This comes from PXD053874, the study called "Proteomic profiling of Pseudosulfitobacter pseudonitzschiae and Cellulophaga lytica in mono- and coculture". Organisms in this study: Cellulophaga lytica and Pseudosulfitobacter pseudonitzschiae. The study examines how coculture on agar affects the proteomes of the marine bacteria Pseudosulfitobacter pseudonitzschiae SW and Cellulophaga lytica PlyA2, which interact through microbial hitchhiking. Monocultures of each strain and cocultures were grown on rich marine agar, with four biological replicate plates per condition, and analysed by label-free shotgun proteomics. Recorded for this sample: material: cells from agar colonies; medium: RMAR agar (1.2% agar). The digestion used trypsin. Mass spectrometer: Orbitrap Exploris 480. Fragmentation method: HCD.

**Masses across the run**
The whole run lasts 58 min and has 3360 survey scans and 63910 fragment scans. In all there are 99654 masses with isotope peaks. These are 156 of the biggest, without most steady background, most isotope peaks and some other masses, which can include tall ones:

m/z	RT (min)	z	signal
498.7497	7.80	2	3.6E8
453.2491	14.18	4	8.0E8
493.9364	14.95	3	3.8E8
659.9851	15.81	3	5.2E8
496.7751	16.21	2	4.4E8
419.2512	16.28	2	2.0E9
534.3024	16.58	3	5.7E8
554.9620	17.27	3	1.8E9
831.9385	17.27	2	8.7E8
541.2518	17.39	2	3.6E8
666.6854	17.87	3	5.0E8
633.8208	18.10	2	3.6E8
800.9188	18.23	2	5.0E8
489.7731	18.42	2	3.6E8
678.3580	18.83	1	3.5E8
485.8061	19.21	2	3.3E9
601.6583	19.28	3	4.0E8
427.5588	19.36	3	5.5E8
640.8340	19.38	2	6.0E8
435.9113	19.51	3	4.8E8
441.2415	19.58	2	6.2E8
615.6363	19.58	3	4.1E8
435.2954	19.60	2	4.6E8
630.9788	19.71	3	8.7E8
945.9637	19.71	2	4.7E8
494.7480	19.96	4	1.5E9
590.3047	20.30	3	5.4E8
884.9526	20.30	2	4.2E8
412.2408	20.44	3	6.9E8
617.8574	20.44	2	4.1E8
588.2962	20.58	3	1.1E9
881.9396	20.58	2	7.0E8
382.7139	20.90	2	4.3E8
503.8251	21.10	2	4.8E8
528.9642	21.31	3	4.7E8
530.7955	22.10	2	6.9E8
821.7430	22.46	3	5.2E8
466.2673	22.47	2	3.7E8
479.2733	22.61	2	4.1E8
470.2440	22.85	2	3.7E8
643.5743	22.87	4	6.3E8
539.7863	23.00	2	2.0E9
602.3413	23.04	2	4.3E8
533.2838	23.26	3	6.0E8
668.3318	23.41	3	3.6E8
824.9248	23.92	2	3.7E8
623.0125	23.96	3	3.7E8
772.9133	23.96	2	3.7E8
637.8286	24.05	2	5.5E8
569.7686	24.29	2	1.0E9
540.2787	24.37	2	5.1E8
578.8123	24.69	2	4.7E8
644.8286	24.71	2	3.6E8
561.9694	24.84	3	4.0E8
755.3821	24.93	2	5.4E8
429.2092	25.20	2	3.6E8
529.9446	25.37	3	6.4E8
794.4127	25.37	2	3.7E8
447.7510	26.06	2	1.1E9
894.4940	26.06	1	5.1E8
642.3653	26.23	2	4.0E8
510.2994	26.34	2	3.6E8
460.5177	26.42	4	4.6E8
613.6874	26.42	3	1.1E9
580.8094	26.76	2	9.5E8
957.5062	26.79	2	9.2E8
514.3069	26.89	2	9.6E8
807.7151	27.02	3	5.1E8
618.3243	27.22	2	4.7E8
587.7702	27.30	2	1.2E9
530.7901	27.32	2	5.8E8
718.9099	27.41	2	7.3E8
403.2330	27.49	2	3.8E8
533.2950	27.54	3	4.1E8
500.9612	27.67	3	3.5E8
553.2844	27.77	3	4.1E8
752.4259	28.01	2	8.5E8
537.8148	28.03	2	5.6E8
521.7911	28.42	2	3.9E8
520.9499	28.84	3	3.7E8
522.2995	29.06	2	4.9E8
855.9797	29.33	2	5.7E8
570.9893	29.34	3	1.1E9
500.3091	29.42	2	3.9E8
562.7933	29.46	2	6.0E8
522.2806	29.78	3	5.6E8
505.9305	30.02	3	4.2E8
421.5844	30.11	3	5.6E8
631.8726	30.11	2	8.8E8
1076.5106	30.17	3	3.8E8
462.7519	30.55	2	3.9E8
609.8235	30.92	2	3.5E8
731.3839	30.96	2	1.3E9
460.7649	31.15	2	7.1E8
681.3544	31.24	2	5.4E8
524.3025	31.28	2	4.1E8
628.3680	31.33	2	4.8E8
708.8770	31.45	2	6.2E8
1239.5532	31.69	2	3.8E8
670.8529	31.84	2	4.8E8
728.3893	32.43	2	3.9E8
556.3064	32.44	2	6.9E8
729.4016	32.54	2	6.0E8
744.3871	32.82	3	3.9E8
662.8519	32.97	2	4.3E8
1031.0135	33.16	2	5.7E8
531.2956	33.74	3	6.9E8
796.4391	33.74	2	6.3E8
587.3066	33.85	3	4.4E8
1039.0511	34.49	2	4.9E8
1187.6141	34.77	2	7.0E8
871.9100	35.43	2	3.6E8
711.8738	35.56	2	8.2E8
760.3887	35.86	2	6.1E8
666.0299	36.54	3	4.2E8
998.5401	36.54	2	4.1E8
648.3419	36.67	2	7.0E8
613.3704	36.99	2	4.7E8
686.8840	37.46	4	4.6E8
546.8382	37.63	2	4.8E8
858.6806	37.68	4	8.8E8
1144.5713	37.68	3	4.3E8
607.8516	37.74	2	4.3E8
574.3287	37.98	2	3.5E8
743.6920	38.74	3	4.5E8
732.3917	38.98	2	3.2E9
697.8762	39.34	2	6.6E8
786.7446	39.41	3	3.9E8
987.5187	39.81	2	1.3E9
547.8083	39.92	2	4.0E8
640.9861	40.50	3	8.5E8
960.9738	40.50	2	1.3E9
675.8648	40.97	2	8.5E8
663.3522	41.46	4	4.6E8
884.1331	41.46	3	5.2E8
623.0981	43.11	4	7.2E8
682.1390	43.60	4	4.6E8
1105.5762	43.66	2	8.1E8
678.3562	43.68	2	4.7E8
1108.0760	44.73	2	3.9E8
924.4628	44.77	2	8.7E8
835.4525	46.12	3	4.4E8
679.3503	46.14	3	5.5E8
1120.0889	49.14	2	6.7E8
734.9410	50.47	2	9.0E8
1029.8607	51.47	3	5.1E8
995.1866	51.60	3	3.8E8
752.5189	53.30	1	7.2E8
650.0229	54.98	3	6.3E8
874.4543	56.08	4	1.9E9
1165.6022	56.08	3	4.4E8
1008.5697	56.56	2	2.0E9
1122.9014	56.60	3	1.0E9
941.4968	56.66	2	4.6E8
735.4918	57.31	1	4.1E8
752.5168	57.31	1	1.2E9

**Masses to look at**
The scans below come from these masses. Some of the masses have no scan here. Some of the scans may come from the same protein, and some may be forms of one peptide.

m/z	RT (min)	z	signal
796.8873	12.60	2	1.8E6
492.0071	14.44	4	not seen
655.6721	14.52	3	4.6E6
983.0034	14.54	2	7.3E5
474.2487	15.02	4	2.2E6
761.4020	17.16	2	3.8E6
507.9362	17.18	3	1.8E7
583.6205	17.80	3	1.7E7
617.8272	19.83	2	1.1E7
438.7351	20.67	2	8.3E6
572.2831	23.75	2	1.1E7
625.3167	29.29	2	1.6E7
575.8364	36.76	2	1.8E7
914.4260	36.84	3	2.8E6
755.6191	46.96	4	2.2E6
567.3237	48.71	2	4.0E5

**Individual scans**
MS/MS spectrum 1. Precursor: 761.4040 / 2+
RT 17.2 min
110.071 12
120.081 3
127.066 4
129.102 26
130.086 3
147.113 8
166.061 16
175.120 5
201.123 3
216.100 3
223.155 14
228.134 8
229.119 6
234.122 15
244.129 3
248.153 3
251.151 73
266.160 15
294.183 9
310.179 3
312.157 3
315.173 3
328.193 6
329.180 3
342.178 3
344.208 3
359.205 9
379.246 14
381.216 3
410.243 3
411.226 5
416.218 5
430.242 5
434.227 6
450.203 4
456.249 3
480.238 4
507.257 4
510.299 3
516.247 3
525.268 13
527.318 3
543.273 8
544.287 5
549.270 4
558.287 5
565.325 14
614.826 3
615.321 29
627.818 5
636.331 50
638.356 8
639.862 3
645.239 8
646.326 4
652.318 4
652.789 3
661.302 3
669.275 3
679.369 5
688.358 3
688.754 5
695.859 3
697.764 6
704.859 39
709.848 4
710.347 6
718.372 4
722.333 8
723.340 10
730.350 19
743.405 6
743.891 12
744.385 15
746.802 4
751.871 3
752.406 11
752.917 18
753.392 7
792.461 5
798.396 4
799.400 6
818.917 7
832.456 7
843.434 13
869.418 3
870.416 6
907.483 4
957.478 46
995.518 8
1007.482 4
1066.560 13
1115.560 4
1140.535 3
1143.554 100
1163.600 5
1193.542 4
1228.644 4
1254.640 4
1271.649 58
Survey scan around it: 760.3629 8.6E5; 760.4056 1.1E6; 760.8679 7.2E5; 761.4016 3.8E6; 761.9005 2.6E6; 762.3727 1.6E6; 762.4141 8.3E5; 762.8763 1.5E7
Fragment matches: 175.120: y1 | 359.205: y3 | 430.242: y4 | 544.287: y5 | 615.321: y6 | 730.350: y7 | 843.434: y8 | 957.478: y9 | 1143.554: y10 | 1271.649: y11 | 636.331: y11^2 | 704.859: y12^2 | 251.151: b2 | 379.246: b3 | 565.325: b4 | 679.369: b5 | 792.461: b6 | 907.483: b7 | 1163.600: b10 | 342.178: y3-NH3 | 627.818: y11-NH3^2 | 695.859: y12-H2O^2 | 223.155: a2 | 201.123: int. LD-CO | 228.134: int. NL | 229.119: int. LD | 266.160: int. HK | 110.071: immonium H
Plausible peptides:
  LHKWNLDANAPSR (confidence 0.99)
Source protein: Energy transducer TonB (Celly_2041, F0RDV2)

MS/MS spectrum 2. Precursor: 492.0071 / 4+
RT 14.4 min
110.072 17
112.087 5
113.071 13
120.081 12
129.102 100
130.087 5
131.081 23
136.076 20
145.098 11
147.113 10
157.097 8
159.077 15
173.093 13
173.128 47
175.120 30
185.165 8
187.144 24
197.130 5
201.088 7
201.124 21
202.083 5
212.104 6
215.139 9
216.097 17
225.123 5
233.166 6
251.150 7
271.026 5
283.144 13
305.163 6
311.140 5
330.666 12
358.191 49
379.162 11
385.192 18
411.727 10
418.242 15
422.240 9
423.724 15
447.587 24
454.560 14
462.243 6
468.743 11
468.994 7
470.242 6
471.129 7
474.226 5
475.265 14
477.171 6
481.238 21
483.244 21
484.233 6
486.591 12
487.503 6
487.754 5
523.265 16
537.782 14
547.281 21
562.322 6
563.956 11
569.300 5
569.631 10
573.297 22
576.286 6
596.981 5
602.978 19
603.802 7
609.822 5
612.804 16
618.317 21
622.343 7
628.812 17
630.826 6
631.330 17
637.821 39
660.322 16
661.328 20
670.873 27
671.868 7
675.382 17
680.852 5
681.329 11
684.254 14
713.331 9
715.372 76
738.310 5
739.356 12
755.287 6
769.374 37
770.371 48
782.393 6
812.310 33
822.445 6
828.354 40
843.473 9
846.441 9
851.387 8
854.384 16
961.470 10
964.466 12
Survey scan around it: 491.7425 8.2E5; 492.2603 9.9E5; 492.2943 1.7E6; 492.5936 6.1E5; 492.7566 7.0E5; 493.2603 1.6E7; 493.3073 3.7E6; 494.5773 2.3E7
Fragment matches: 175.120: y1 | 418.242: y4 | 547.281: y5 | 618.317: y6 | 715.372: y7 | 358.191: y7^2 | 843.473: y8 | 422.240: y8^2 | 622.343: y11^2 | 670.873: y12^2 | 447.587: y12^3 | 569.300: y15^3 | 602.978: y16^3 | 159.077: b2 | 131.081: a2 | 487.503: parent-H2O^4 | 487.754: parent-NH3^4 | 385.192: int. PC[+71.0371]L | 110.072: immonium H | 112.087: immonium R-NH3 | 569.631: y15^3 13C
Plausible peptides:
  GTTNNHPC[+71.0371]LLKPAEATAR (confidence 0.90)
Source protein: Energy transducer TonB (Celly_2041, F0RDV2)

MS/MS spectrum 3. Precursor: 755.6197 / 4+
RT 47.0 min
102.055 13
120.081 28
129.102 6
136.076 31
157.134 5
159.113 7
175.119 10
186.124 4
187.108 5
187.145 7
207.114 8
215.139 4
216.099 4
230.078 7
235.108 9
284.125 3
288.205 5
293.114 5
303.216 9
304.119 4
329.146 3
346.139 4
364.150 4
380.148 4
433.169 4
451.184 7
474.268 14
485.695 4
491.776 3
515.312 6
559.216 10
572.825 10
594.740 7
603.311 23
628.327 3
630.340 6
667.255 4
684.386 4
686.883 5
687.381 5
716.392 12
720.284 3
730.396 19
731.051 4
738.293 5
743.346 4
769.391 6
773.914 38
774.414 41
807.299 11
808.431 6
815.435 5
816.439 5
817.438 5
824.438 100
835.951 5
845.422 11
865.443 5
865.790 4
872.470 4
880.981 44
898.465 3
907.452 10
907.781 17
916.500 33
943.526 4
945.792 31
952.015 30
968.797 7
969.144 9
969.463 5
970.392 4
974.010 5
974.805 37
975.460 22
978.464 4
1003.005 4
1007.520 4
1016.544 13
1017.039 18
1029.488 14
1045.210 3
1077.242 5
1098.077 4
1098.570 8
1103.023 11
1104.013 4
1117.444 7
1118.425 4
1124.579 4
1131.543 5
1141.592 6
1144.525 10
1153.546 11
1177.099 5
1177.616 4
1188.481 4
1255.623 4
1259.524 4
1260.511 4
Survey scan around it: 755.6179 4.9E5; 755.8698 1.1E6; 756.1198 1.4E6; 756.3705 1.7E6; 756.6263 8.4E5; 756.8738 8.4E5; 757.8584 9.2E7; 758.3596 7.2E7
Fragment matches: -
Plausible peptides: unidentified

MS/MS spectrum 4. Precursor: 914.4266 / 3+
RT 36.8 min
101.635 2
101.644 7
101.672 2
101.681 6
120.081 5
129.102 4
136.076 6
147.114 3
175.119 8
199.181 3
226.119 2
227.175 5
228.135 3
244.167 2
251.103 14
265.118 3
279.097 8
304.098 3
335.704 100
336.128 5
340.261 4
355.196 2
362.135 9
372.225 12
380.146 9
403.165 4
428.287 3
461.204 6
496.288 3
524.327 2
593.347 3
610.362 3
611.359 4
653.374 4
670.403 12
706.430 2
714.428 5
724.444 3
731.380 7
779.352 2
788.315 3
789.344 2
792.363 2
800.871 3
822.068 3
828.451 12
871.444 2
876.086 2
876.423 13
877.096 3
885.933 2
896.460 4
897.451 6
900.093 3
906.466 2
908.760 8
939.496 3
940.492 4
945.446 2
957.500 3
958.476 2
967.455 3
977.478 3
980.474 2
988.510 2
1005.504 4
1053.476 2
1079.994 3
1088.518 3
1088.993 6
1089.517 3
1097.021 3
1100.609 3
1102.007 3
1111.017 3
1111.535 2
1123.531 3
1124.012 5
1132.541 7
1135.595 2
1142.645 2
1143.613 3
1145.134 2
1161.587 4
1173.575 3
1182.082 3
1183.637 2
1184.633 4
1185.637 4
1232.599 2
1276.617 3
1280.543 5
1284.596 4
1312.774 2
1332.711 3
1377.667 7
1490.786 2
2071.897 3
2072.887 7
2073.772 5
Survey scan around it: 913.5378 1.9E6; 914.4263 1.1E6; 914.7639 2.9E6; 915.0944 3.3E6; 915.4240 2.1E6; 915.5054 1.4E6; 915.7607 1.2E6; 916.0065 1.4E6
Fragment matches: -
Plausible peptides: no reliable match

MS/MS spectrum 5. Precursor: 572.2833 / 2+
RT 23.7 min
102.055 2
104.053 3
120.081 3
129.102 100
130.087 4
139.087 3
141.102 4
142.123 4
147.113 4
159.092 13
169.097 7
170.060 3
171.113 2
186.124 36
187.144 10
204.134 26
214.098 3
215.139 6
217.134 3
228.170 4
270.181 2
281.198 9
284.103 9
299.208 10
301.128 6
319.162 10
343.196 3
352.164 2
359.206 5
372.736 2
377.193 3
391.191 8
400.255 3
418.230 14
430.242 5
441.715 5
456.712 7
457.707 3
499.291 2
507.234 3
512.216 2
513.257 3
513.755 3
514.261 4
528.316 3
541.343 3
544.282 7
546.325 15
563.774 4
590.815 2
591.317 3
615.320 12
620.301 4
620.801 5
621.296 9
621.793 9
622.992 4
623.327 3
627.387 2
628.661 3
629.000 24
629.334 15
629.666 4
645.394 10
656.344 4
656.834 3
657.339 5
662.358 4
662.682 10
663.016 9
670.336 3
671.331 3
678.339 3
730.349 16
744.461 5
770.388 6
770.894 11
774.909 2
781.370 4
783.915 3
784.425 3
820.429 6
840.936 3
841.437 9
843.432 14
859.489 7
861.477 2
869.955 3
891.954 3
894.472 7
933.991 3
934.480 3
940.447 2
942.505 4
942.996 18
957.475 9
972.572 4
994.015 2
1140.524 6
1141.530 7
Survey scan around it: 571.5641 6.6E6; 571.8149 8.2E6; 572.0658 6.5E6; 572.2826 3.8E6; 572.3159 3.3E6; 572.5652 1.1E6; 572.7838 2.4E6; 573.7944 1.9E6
Compared with scan 1, the neutral mass is about 378.24 Da lighter. Shared peaks include scan 1's y3, y4, y5, y6, y7, y8 and y9. Moved by the same mass: that scan's b5 to 301.128 (b2 here).
Fragment matches: 359.206: y3 | 430.242: y4 | 544.282: y5 | 615.320: y6 | 730.349: y7 | 843.432: y8 | 957.475: y9 | 301.128: b2 | 940.447: y9-NH3 | 284.103: b2-NH3 | 512.216: b4-NH3 | 563.774: parent-NH3^2 | 159.092: immonium W
Plausible peptides:
  WNLDANAPSR (confidence 0.90)
Source protein: Energy transducer TonB (Celly_2041, F0RDV2)

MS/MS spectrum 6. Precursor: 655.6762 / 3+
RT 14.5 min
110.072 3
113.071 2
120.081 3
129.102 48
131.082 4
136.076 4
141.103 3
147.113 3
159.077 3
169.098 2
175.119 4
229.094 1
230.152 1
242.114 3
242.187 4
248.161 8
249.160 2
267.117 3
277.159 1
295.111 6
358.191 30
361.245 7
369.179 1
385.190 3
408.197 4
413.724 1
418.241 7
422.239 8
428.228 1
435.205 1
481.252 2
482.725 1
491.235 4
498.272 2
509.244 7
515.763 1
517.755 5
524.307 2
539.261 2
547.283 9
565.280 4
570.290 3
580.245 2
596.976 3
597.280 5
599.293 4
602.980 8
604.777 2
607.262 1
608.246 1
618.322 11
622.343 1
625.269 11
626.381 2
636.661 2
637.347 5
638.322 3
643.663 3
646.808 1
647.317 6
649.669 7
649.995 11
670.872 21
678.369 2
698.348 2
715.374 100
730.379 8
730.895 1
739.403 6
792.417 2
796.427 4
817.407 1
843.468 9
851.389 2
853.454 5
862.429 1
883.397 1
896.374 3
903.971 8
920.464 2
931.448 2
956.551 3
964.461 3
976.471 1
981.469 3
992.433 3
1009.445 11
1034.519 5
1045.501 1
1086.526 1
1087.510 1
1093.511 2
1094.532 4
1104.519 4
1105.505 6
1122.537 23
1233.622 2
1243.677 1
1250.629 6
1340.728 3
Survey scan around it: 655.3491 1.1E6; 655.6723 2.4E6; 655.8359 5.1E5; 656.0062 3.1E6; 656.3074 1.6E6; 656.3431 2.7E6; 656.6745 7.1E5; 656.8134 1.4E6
The same neutral mass as scan 2, in a different charge state and at about the same time. Recurring here: scan 2's y6, y7, y7^2, y8, y8^2, y11^2, y12^2 and y16^3.
Fragment matches: 175.119: y1 | 418.241: y4 | 547.283: y5 | 618.322: y6 | 715.374: y7 | 358.191: y7^2 | 843.468: y8 | 422.239: y8^2 | 956.551: y9 | 1243.677: y11 | 622.343: y11^2 | 1340.728: y12 | 670.872: y12^2 | 739.403: y13^2 | 796.427: y14^2 | 853.454: y15^2 | 903.971: y16^2 | 602.980: y16^3 | 636.661: y17^3 | 159.077: b2 | 625.269: b6 | 896.374: b8 | 1009.445: b9 | 1122.537: b10 | 1250.629: b11 | 698.348: y7-NH3 | 413.724: y8-NH3^2 | 730.895: y13-NH3^2 | 242.114: b3-H2O | 607.262: b6-H2O | 608.246: b6-NH3 | 992.433: b9-NH3 | 1104.519: b10-H2O | 1105.505: b10-NH3 | 1233.622: b11-NH3 | 131.082: a2 | 649.669: parent-H2O^3 | 649.995: parent-NH3^3 | 141.103: int. PA-CO | 169.098: int. PA | 229.094: int. NN | 242.187: int. LK | 369.179: int. PAEA | 385.190: int. PC[+71.0371]L | 498.272: int. PC[+71.0371]LL | 110.072: immonium H
Plausible peptides:
  GTTNNHPC[+71.0371]LLKPAEATAR (confidence 0.90)
Source protein: Energy transducer TonB (Celly_2041, F0RDV2)

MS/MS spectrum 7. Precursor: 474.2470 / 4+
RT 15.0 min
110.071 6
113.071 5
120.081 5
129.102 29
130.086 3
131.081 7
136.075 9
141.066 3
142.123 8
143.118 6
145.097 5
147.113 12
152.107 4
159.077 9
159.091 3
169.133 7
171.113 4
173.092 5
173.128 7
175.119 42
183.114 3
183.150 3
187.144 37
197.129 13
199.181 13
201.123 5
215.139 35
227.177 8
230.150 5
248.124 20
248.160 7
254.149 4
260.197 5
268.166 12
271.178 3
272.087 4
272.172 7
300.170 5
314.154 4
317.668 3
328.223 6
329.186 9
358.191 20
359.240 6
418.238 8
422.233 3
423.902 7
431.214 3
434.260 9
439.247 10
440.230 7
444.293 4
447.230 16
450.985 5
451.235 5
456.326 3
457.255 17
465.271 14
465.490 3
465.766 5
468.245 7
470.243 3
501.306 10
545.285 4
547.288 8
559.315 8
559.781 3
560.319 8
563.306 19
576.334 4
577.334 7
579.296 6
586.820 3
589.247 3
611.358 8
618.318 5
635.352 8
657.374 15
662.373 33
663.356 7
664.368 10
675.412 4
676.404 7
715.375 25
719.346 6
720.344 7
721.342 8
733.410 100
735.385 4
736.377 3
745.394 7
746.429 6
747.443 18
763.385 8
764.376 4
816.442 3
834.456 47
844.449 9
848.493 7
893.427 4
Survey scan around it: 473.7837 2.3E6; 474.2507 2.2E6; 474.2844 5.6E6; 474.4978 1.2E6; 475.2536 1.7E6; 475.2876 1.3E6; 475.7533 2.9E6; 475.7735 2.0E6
Relative to scan 2, the neutral mass is about 71.04 Da lighter. The peaks in common include scan 2's b2, y1, y4, y5, y6, y7, y7^2 and y8^2. Moved by the same mass, divided by the ion's charge: scan 2's y11^2 to 586.820, y12^2 to 635.352, y12^3 to 423.902, y16^3 to 579.296.
Fragment matches: 175.119: y1 | 418.238: y4 | 547.288: y5 | 618.318: y6 | 715.375: y7 | 358.191: y7^2 | 422.233: y8^2 | 586.820: y11^2 | 635.352: y12^2 | 423.902: y12^3 | 579.296: y16^3 | 159.077: b2 | 141.066: b2-H2O | 131.081: a2 | 110.071: immonium H
Plausible peptides:
  GTTNNHPCLLKPAEATAR (confidence 0.90)
Source protein: Energy transducer TonB (Celly_2041, F0RDV2)

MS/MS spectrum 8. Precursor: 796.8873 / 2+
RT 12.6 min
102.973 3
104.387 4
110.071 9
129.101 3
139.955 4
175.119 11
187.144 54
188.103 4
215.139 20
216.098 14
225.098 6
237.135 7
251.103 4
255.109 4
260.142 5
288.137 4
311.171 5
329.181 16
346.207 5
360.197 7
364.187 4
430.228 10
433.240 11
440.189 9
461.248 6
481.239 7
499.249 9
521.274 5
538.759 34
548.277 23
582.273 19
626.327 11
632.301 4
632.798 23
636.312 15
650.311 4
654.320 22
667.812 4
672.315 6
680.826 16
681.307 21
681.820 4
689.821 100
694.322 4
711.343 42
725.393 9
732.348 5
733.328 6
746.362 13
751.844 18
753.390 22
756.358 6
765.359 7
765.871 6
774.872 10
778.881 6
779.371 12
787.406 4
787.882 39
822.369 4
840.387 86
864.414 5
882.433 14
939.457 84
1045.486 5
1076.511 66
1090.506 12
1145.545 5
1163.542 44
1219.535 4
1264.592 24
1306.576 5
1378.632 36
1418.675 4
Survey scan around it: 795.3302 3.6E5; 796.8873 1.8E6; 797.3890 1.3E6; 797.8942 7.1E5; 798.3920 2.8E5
Fragment matches: -
Plausible peptides: none found

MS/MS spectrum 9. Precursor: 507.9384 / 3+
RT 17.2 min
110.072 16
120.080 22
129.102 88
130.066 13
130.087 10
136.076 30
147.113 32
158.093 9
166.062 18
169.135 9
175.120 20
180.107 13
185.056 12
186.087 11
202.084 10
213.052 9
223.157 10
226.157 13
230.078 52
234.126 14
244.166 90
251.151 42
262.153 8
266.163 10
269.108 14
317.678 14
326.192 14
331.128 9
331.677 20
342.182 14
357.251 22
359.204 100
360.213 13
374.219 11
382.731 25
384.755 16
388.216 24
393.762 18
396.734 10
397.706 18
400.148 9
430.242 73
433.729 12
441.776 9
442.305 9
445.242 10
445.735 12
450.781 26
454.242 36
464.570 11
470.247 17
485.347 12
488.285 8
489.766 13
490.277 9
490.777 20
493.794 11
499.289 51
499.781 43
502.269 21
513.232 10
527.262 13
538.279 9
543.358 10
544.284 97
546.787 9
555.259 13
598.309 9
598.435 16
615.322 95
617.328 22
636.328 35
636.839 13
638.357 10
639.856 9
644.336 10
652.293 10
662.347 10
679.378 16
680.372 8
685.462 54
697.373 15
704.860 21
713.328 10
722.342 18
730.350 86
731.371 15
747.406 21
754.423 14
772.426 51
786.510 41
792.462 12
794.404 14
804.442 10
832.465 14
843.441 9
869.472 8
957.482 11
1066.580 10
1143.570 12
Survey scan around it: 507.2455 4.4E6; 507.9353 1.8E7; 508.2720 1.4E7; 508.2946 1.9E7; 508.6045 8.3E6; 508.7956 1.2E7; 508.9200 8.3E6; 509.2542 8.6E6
Same neutral mass as scan 1, in a different charge state and at about the same time. The peaks in common include that scan's y5, y6, y7, y8, y9, y10, y11^2 and y12^2.
Fragment matches: 175.120: y1 | 262.153: y2 | 359.204: y3 | 180.107: y3^2 | 430.242: y4 | 544.284: y5 | 615.322: y6 | 730.350: y7 | 843.441: y8 | 957.482: y9 | 1143.570: y10 | 636.328: y11^2 | 704.860: y12^2 | 251.151: b2 | 679.378: b5 | 792.462: b6 | 396.734: b6^2 | 454.242: b7^2 | 489.766: b8^2 | 546.787: b9^2 | 158.093: y1-NH3 | 342.182: y3-NH3 | 527.262: y5-NH3 | 598.309: y6-NH3 | 713.328: y7-NH3 | 470.247: y9-H2O^2 | 662.347: b5-NH3 | 331.677: b5-NH3^2 | 388.216: b6-NH3^2 | 445.242: b7-H2O^2 | 445.735: b7-NH3^2 | 538.279: b9-NH3^2 | 223.157: a2 | 502.269: parent-NH3^3 | 186.087: int. AN | 266.163: int. HK | 110.072: immonium H
Plausible peptides:
  LHKWNLDANAPSR (confidence 0.99)
Source protein: Energy transducer TonB (Celly_2041, F0RDV2)

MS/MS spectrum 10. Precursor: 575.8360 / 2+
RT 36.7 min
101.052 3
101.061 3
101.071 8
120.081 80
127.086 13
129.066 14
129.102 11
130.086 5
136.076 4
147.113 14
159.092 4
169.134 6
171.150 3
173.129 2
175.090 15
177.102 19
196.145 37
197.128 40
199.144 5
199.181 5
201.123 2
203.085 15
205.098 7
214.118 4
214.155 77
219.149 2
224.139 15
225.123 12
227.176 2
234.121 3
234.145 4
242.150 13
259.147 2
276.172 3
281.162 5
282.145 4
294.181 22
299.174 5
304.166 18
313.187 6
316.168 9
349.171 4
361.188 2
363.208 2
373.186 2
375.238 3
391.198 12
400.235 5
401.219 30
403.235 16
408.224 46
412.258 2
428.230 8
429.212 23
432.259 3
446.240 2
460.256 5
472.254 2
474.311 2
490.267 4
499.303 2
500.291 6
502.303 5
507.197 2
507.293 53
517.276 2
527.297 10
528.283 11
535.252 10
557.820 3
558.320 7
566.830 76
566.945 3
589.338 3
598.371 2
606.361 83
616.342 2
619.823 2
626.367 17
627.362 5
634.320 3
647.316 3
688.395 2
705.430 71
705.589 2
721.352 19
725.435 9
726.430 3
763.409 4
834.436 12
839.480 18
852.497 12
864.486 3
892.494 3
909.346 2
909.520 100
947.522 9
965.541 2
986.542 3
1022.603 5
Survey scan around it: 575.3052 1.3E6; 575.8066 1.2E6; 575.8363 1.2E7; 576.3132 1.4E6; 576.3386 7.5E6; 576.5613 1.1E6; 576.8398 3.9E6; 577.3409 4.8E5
Fragment matches: 147.113: y1 | 294.181: y2 | 408.224: y3 | 507.293: y4 | 606.361: y5 | 705.430: y6 | 852.497: y7 | 909.520: y8 | 1022.603: y9 | 242.150: b2 | 299.174: b3 | 446.240: b4 | 129.102: y1-H2O | 130.086: y1-NH3 | 276.172: y2-H2O | 391.198: y3-NH3 | 490.267: y4-NH3 | 589.338: y5-NH3 | 892.494: y8-NH3 | 224.139: b2-H2O | 225.123: b2-NH3 | 281.162: b3-H2O | 282.145: b3-NH3 | 428.230: b4-H2O | 429.212: b4-NH3 | 527.297: b5-H2O | 528.283: b5-NH3 | 626.367: b6-H2O | 725.435: b7-H2O | 839.480: b8-H2O | 986.542: b9-H2O | 101.071: a1 | 214.155: a2 | 566.830: parent-H2O^2 | 171.150: int. VV-CO | 177.102: int. GF-CO | 199.144: int. VV | 205.098: int. GF | 214.118: int. VN | 304.166: int. GFV | 313.187: int. VVN | 361.188: int. VNF | 403.235: int. GFVV | 412.258: int. VVVN | 460.256: int. VVNF | 120.081: immonium F
Plausible peptides:
  QIGFVVVNFK (confidence 0.99)
Source protein: Energy transducer TonB (Celly_2041, F0RDV2)
Another precursor seems to contribute: AMLLSVWDSK, charge 2, m/z 575.30; its peaks: 203.085: b2 | 234.145: y2 | 316.168: b3 | 349.171: y3 | 535.252: y4 | 634.320: y5 | 721.352: y6 | 834.436: y7 | 947.522: y8

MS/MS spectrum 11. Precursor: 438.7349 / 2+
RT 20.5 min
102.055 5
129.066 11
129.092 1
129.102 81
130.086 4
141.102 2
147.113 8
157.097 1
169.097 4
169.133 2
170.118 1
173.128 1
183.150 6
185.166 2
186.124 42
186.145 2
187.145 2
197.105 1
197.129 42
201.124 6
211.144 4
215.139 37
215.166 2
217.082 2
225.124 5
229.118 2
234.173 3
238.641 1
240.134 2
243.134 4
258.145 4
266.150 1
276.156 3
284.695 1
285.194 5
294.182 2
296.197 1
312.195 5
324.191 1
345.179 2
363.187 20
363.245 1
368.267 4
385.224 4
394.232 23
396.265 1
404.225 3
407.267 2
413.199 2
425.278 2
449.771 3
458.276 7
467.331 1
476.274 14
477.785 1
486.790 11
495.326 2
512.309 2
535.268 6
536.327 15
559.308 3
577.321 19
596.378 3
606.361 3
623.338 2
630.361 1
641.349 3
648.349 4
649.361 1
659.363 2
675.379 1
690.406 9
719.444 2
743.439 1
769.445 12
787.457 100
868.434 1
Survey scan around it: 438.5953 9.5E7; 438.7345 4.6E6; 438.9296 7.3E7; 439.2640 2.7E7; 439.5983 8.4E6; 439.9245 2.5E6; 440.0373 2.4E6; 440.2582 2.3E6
Fragment matches: -
Plausible peptides: unassigned
Seems to contain ions of: EIVGKPLTLSEK, charge 3, m/z 438.59; its peaks: 147.113: y1 | 243.134: b2 | 276.156: y2 | 363.187: y3 | 476.274: y4 | 577.321: y5 | 690.406: y6 | 787.457: y7

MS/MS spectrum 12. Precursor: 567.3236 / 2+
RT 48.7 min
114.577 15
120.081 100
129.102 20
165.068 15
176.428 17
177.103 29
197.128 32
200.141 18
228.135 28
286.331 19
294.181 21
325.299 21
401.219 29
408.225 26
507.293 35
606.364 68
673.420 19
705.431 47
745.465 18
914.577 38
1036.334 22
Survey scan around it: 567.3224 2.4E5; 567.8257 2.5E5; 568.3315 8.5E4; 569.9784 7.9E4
Compared with scan 10, the neutral mass is about 17.02 Da lighter. Shared peaks include that scan's y2, y3, y4, y5 and y6.
Fragment matches: 294.181: y2 | 408.225: y3 | 507.293: y4 | 606.364: y5 | 705.431: y6 | 129.102: y1-H2O | 197.128: a2 | 120.081: immonium F
Plausible peptides:
  (pyro)-QIGFVVVNFK (confidence 0.99)
Source protein: Energy transducer TonB (Celly_2041, F0RDV2)

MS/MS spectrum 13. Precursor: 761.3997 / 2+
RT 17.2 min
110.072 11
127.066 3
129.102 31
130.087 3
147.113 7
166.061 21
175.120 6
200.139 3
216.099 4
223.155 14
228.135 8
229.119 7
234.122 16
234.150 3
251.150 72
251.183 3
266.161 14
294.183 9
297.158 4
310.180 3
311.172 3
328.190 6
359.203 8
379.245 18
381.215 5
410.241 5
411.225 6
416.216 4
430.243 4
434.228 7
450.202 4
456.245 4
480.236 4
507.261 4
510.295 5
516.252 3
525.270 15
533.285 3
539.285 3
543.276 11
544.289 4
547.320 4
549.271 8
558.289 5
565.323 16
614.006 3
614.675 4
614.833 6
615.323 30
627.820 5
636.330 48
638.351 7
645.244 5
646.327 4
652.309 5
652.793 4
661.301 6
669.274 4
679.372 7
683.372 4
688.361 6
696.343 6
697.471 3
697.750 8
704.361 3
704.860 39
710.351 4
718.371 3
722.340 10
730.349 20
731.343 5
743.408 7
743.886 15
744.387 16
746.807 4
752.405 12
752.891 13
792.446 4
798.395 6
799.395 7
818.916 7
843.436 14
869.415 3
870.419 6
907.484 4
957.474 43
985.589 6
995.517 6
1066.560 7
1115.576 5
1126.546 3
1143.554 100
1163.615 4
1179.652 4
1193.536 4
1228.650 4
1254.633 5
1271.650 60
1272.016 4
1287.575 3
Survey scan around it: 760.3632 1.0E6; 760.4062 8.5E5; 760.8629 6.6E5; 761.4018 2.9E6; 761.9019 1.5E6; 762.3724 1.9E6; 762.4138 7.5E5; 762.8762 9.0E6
Same neutral mass as scan 9, in a different charge state and at about the same time. Shared peaks include scan 9's y5, y6, y7, y8, y9, y10, y11^2 and y12^2.
Fragment matches: 175.120: y1 | 359.203: y3 | 430.243: y4 | 544.289: y5 | 615.323: y6 | 730.349: y7 | 843.436: y8 | 957.474: y9 | 1143.554: y10 | 1271.650: y11 | 636.330: y11^2 | 704.860: y12^2 | 251.150: b2 | 379.245: b3 | 565.323: b4 | 679.372: b5 | 792.446: b6 | 907.484: b7 | 1163.615: b10 | 1126.546: y10-NH3 | 1254.633: y11-NH3 | 627.820: y11-NH3^2 | 696.343: y12-NH3^2 | 547.320: b4-H2O | 223.155: a2 | 752.405: parent-H2O^2 | 752.891: parent-NH3^2 | 200.139: int. NL-CO | 228.135: int. NL | 229.119: int. LD | 266.161: int. HK | 110.072: immonium H
Plausible peptides:
  LHKWNLDANAPSR (confidence 0.99)
Source protein: Energy transducer TonB (Celly_2041, F0RDV2)

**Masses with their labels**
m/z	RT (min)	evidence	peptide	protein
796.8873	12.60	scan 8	not assigned	-
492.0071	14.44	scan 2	GTTNNHPC[+71.0371]LLKPAEATAR	Energy transducer TonB (F0RDV2)
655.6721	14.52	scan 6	GTTNNHPC[+71.0371]LLKPAEATAR	Energy transducer TonB (F0RDV2)
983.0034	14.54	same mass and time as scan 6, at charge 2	GTTNNHPC[+71.0371]LLKPAEATAR	Energy transducer TonB (F0RDV2)
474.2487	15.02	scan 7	GTTNNHPCLLKPAEATAR	Energy transducer TonB (F0RDV2)
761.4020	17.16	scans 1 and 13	LHKWNLDANAPSR	Energy transducer TonB (F0RDV2)
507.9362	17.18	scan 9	LHKWNLDANAPSR	Energy transducer TonB (F0RDV2)
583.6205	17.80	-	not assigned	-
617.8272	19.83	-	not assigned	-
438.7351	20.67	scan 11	not assigned	-
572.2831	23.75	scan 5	WNLDANAPSR	Energy transducer TonB (F0RDV2)
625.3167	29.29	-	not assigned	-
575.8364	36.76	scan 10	QIGFVVVNFK	Energy transducer TonB (F0RDV2)
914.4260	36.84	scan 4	not assigned	-
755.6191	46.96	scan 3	not assigned	-
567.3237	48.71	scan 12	(pyro)-QIGFVVVNFK	Energy transducer TonB (F0RDV2)

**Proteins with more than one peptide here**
- Scans 1, 2, 5, 6, 7, 9, 10, 12 and 13: 4 peptides of Energy transducer TonB (Celly_2041, F0RDV2). These scans cover residues 260-300 of its 303 residues.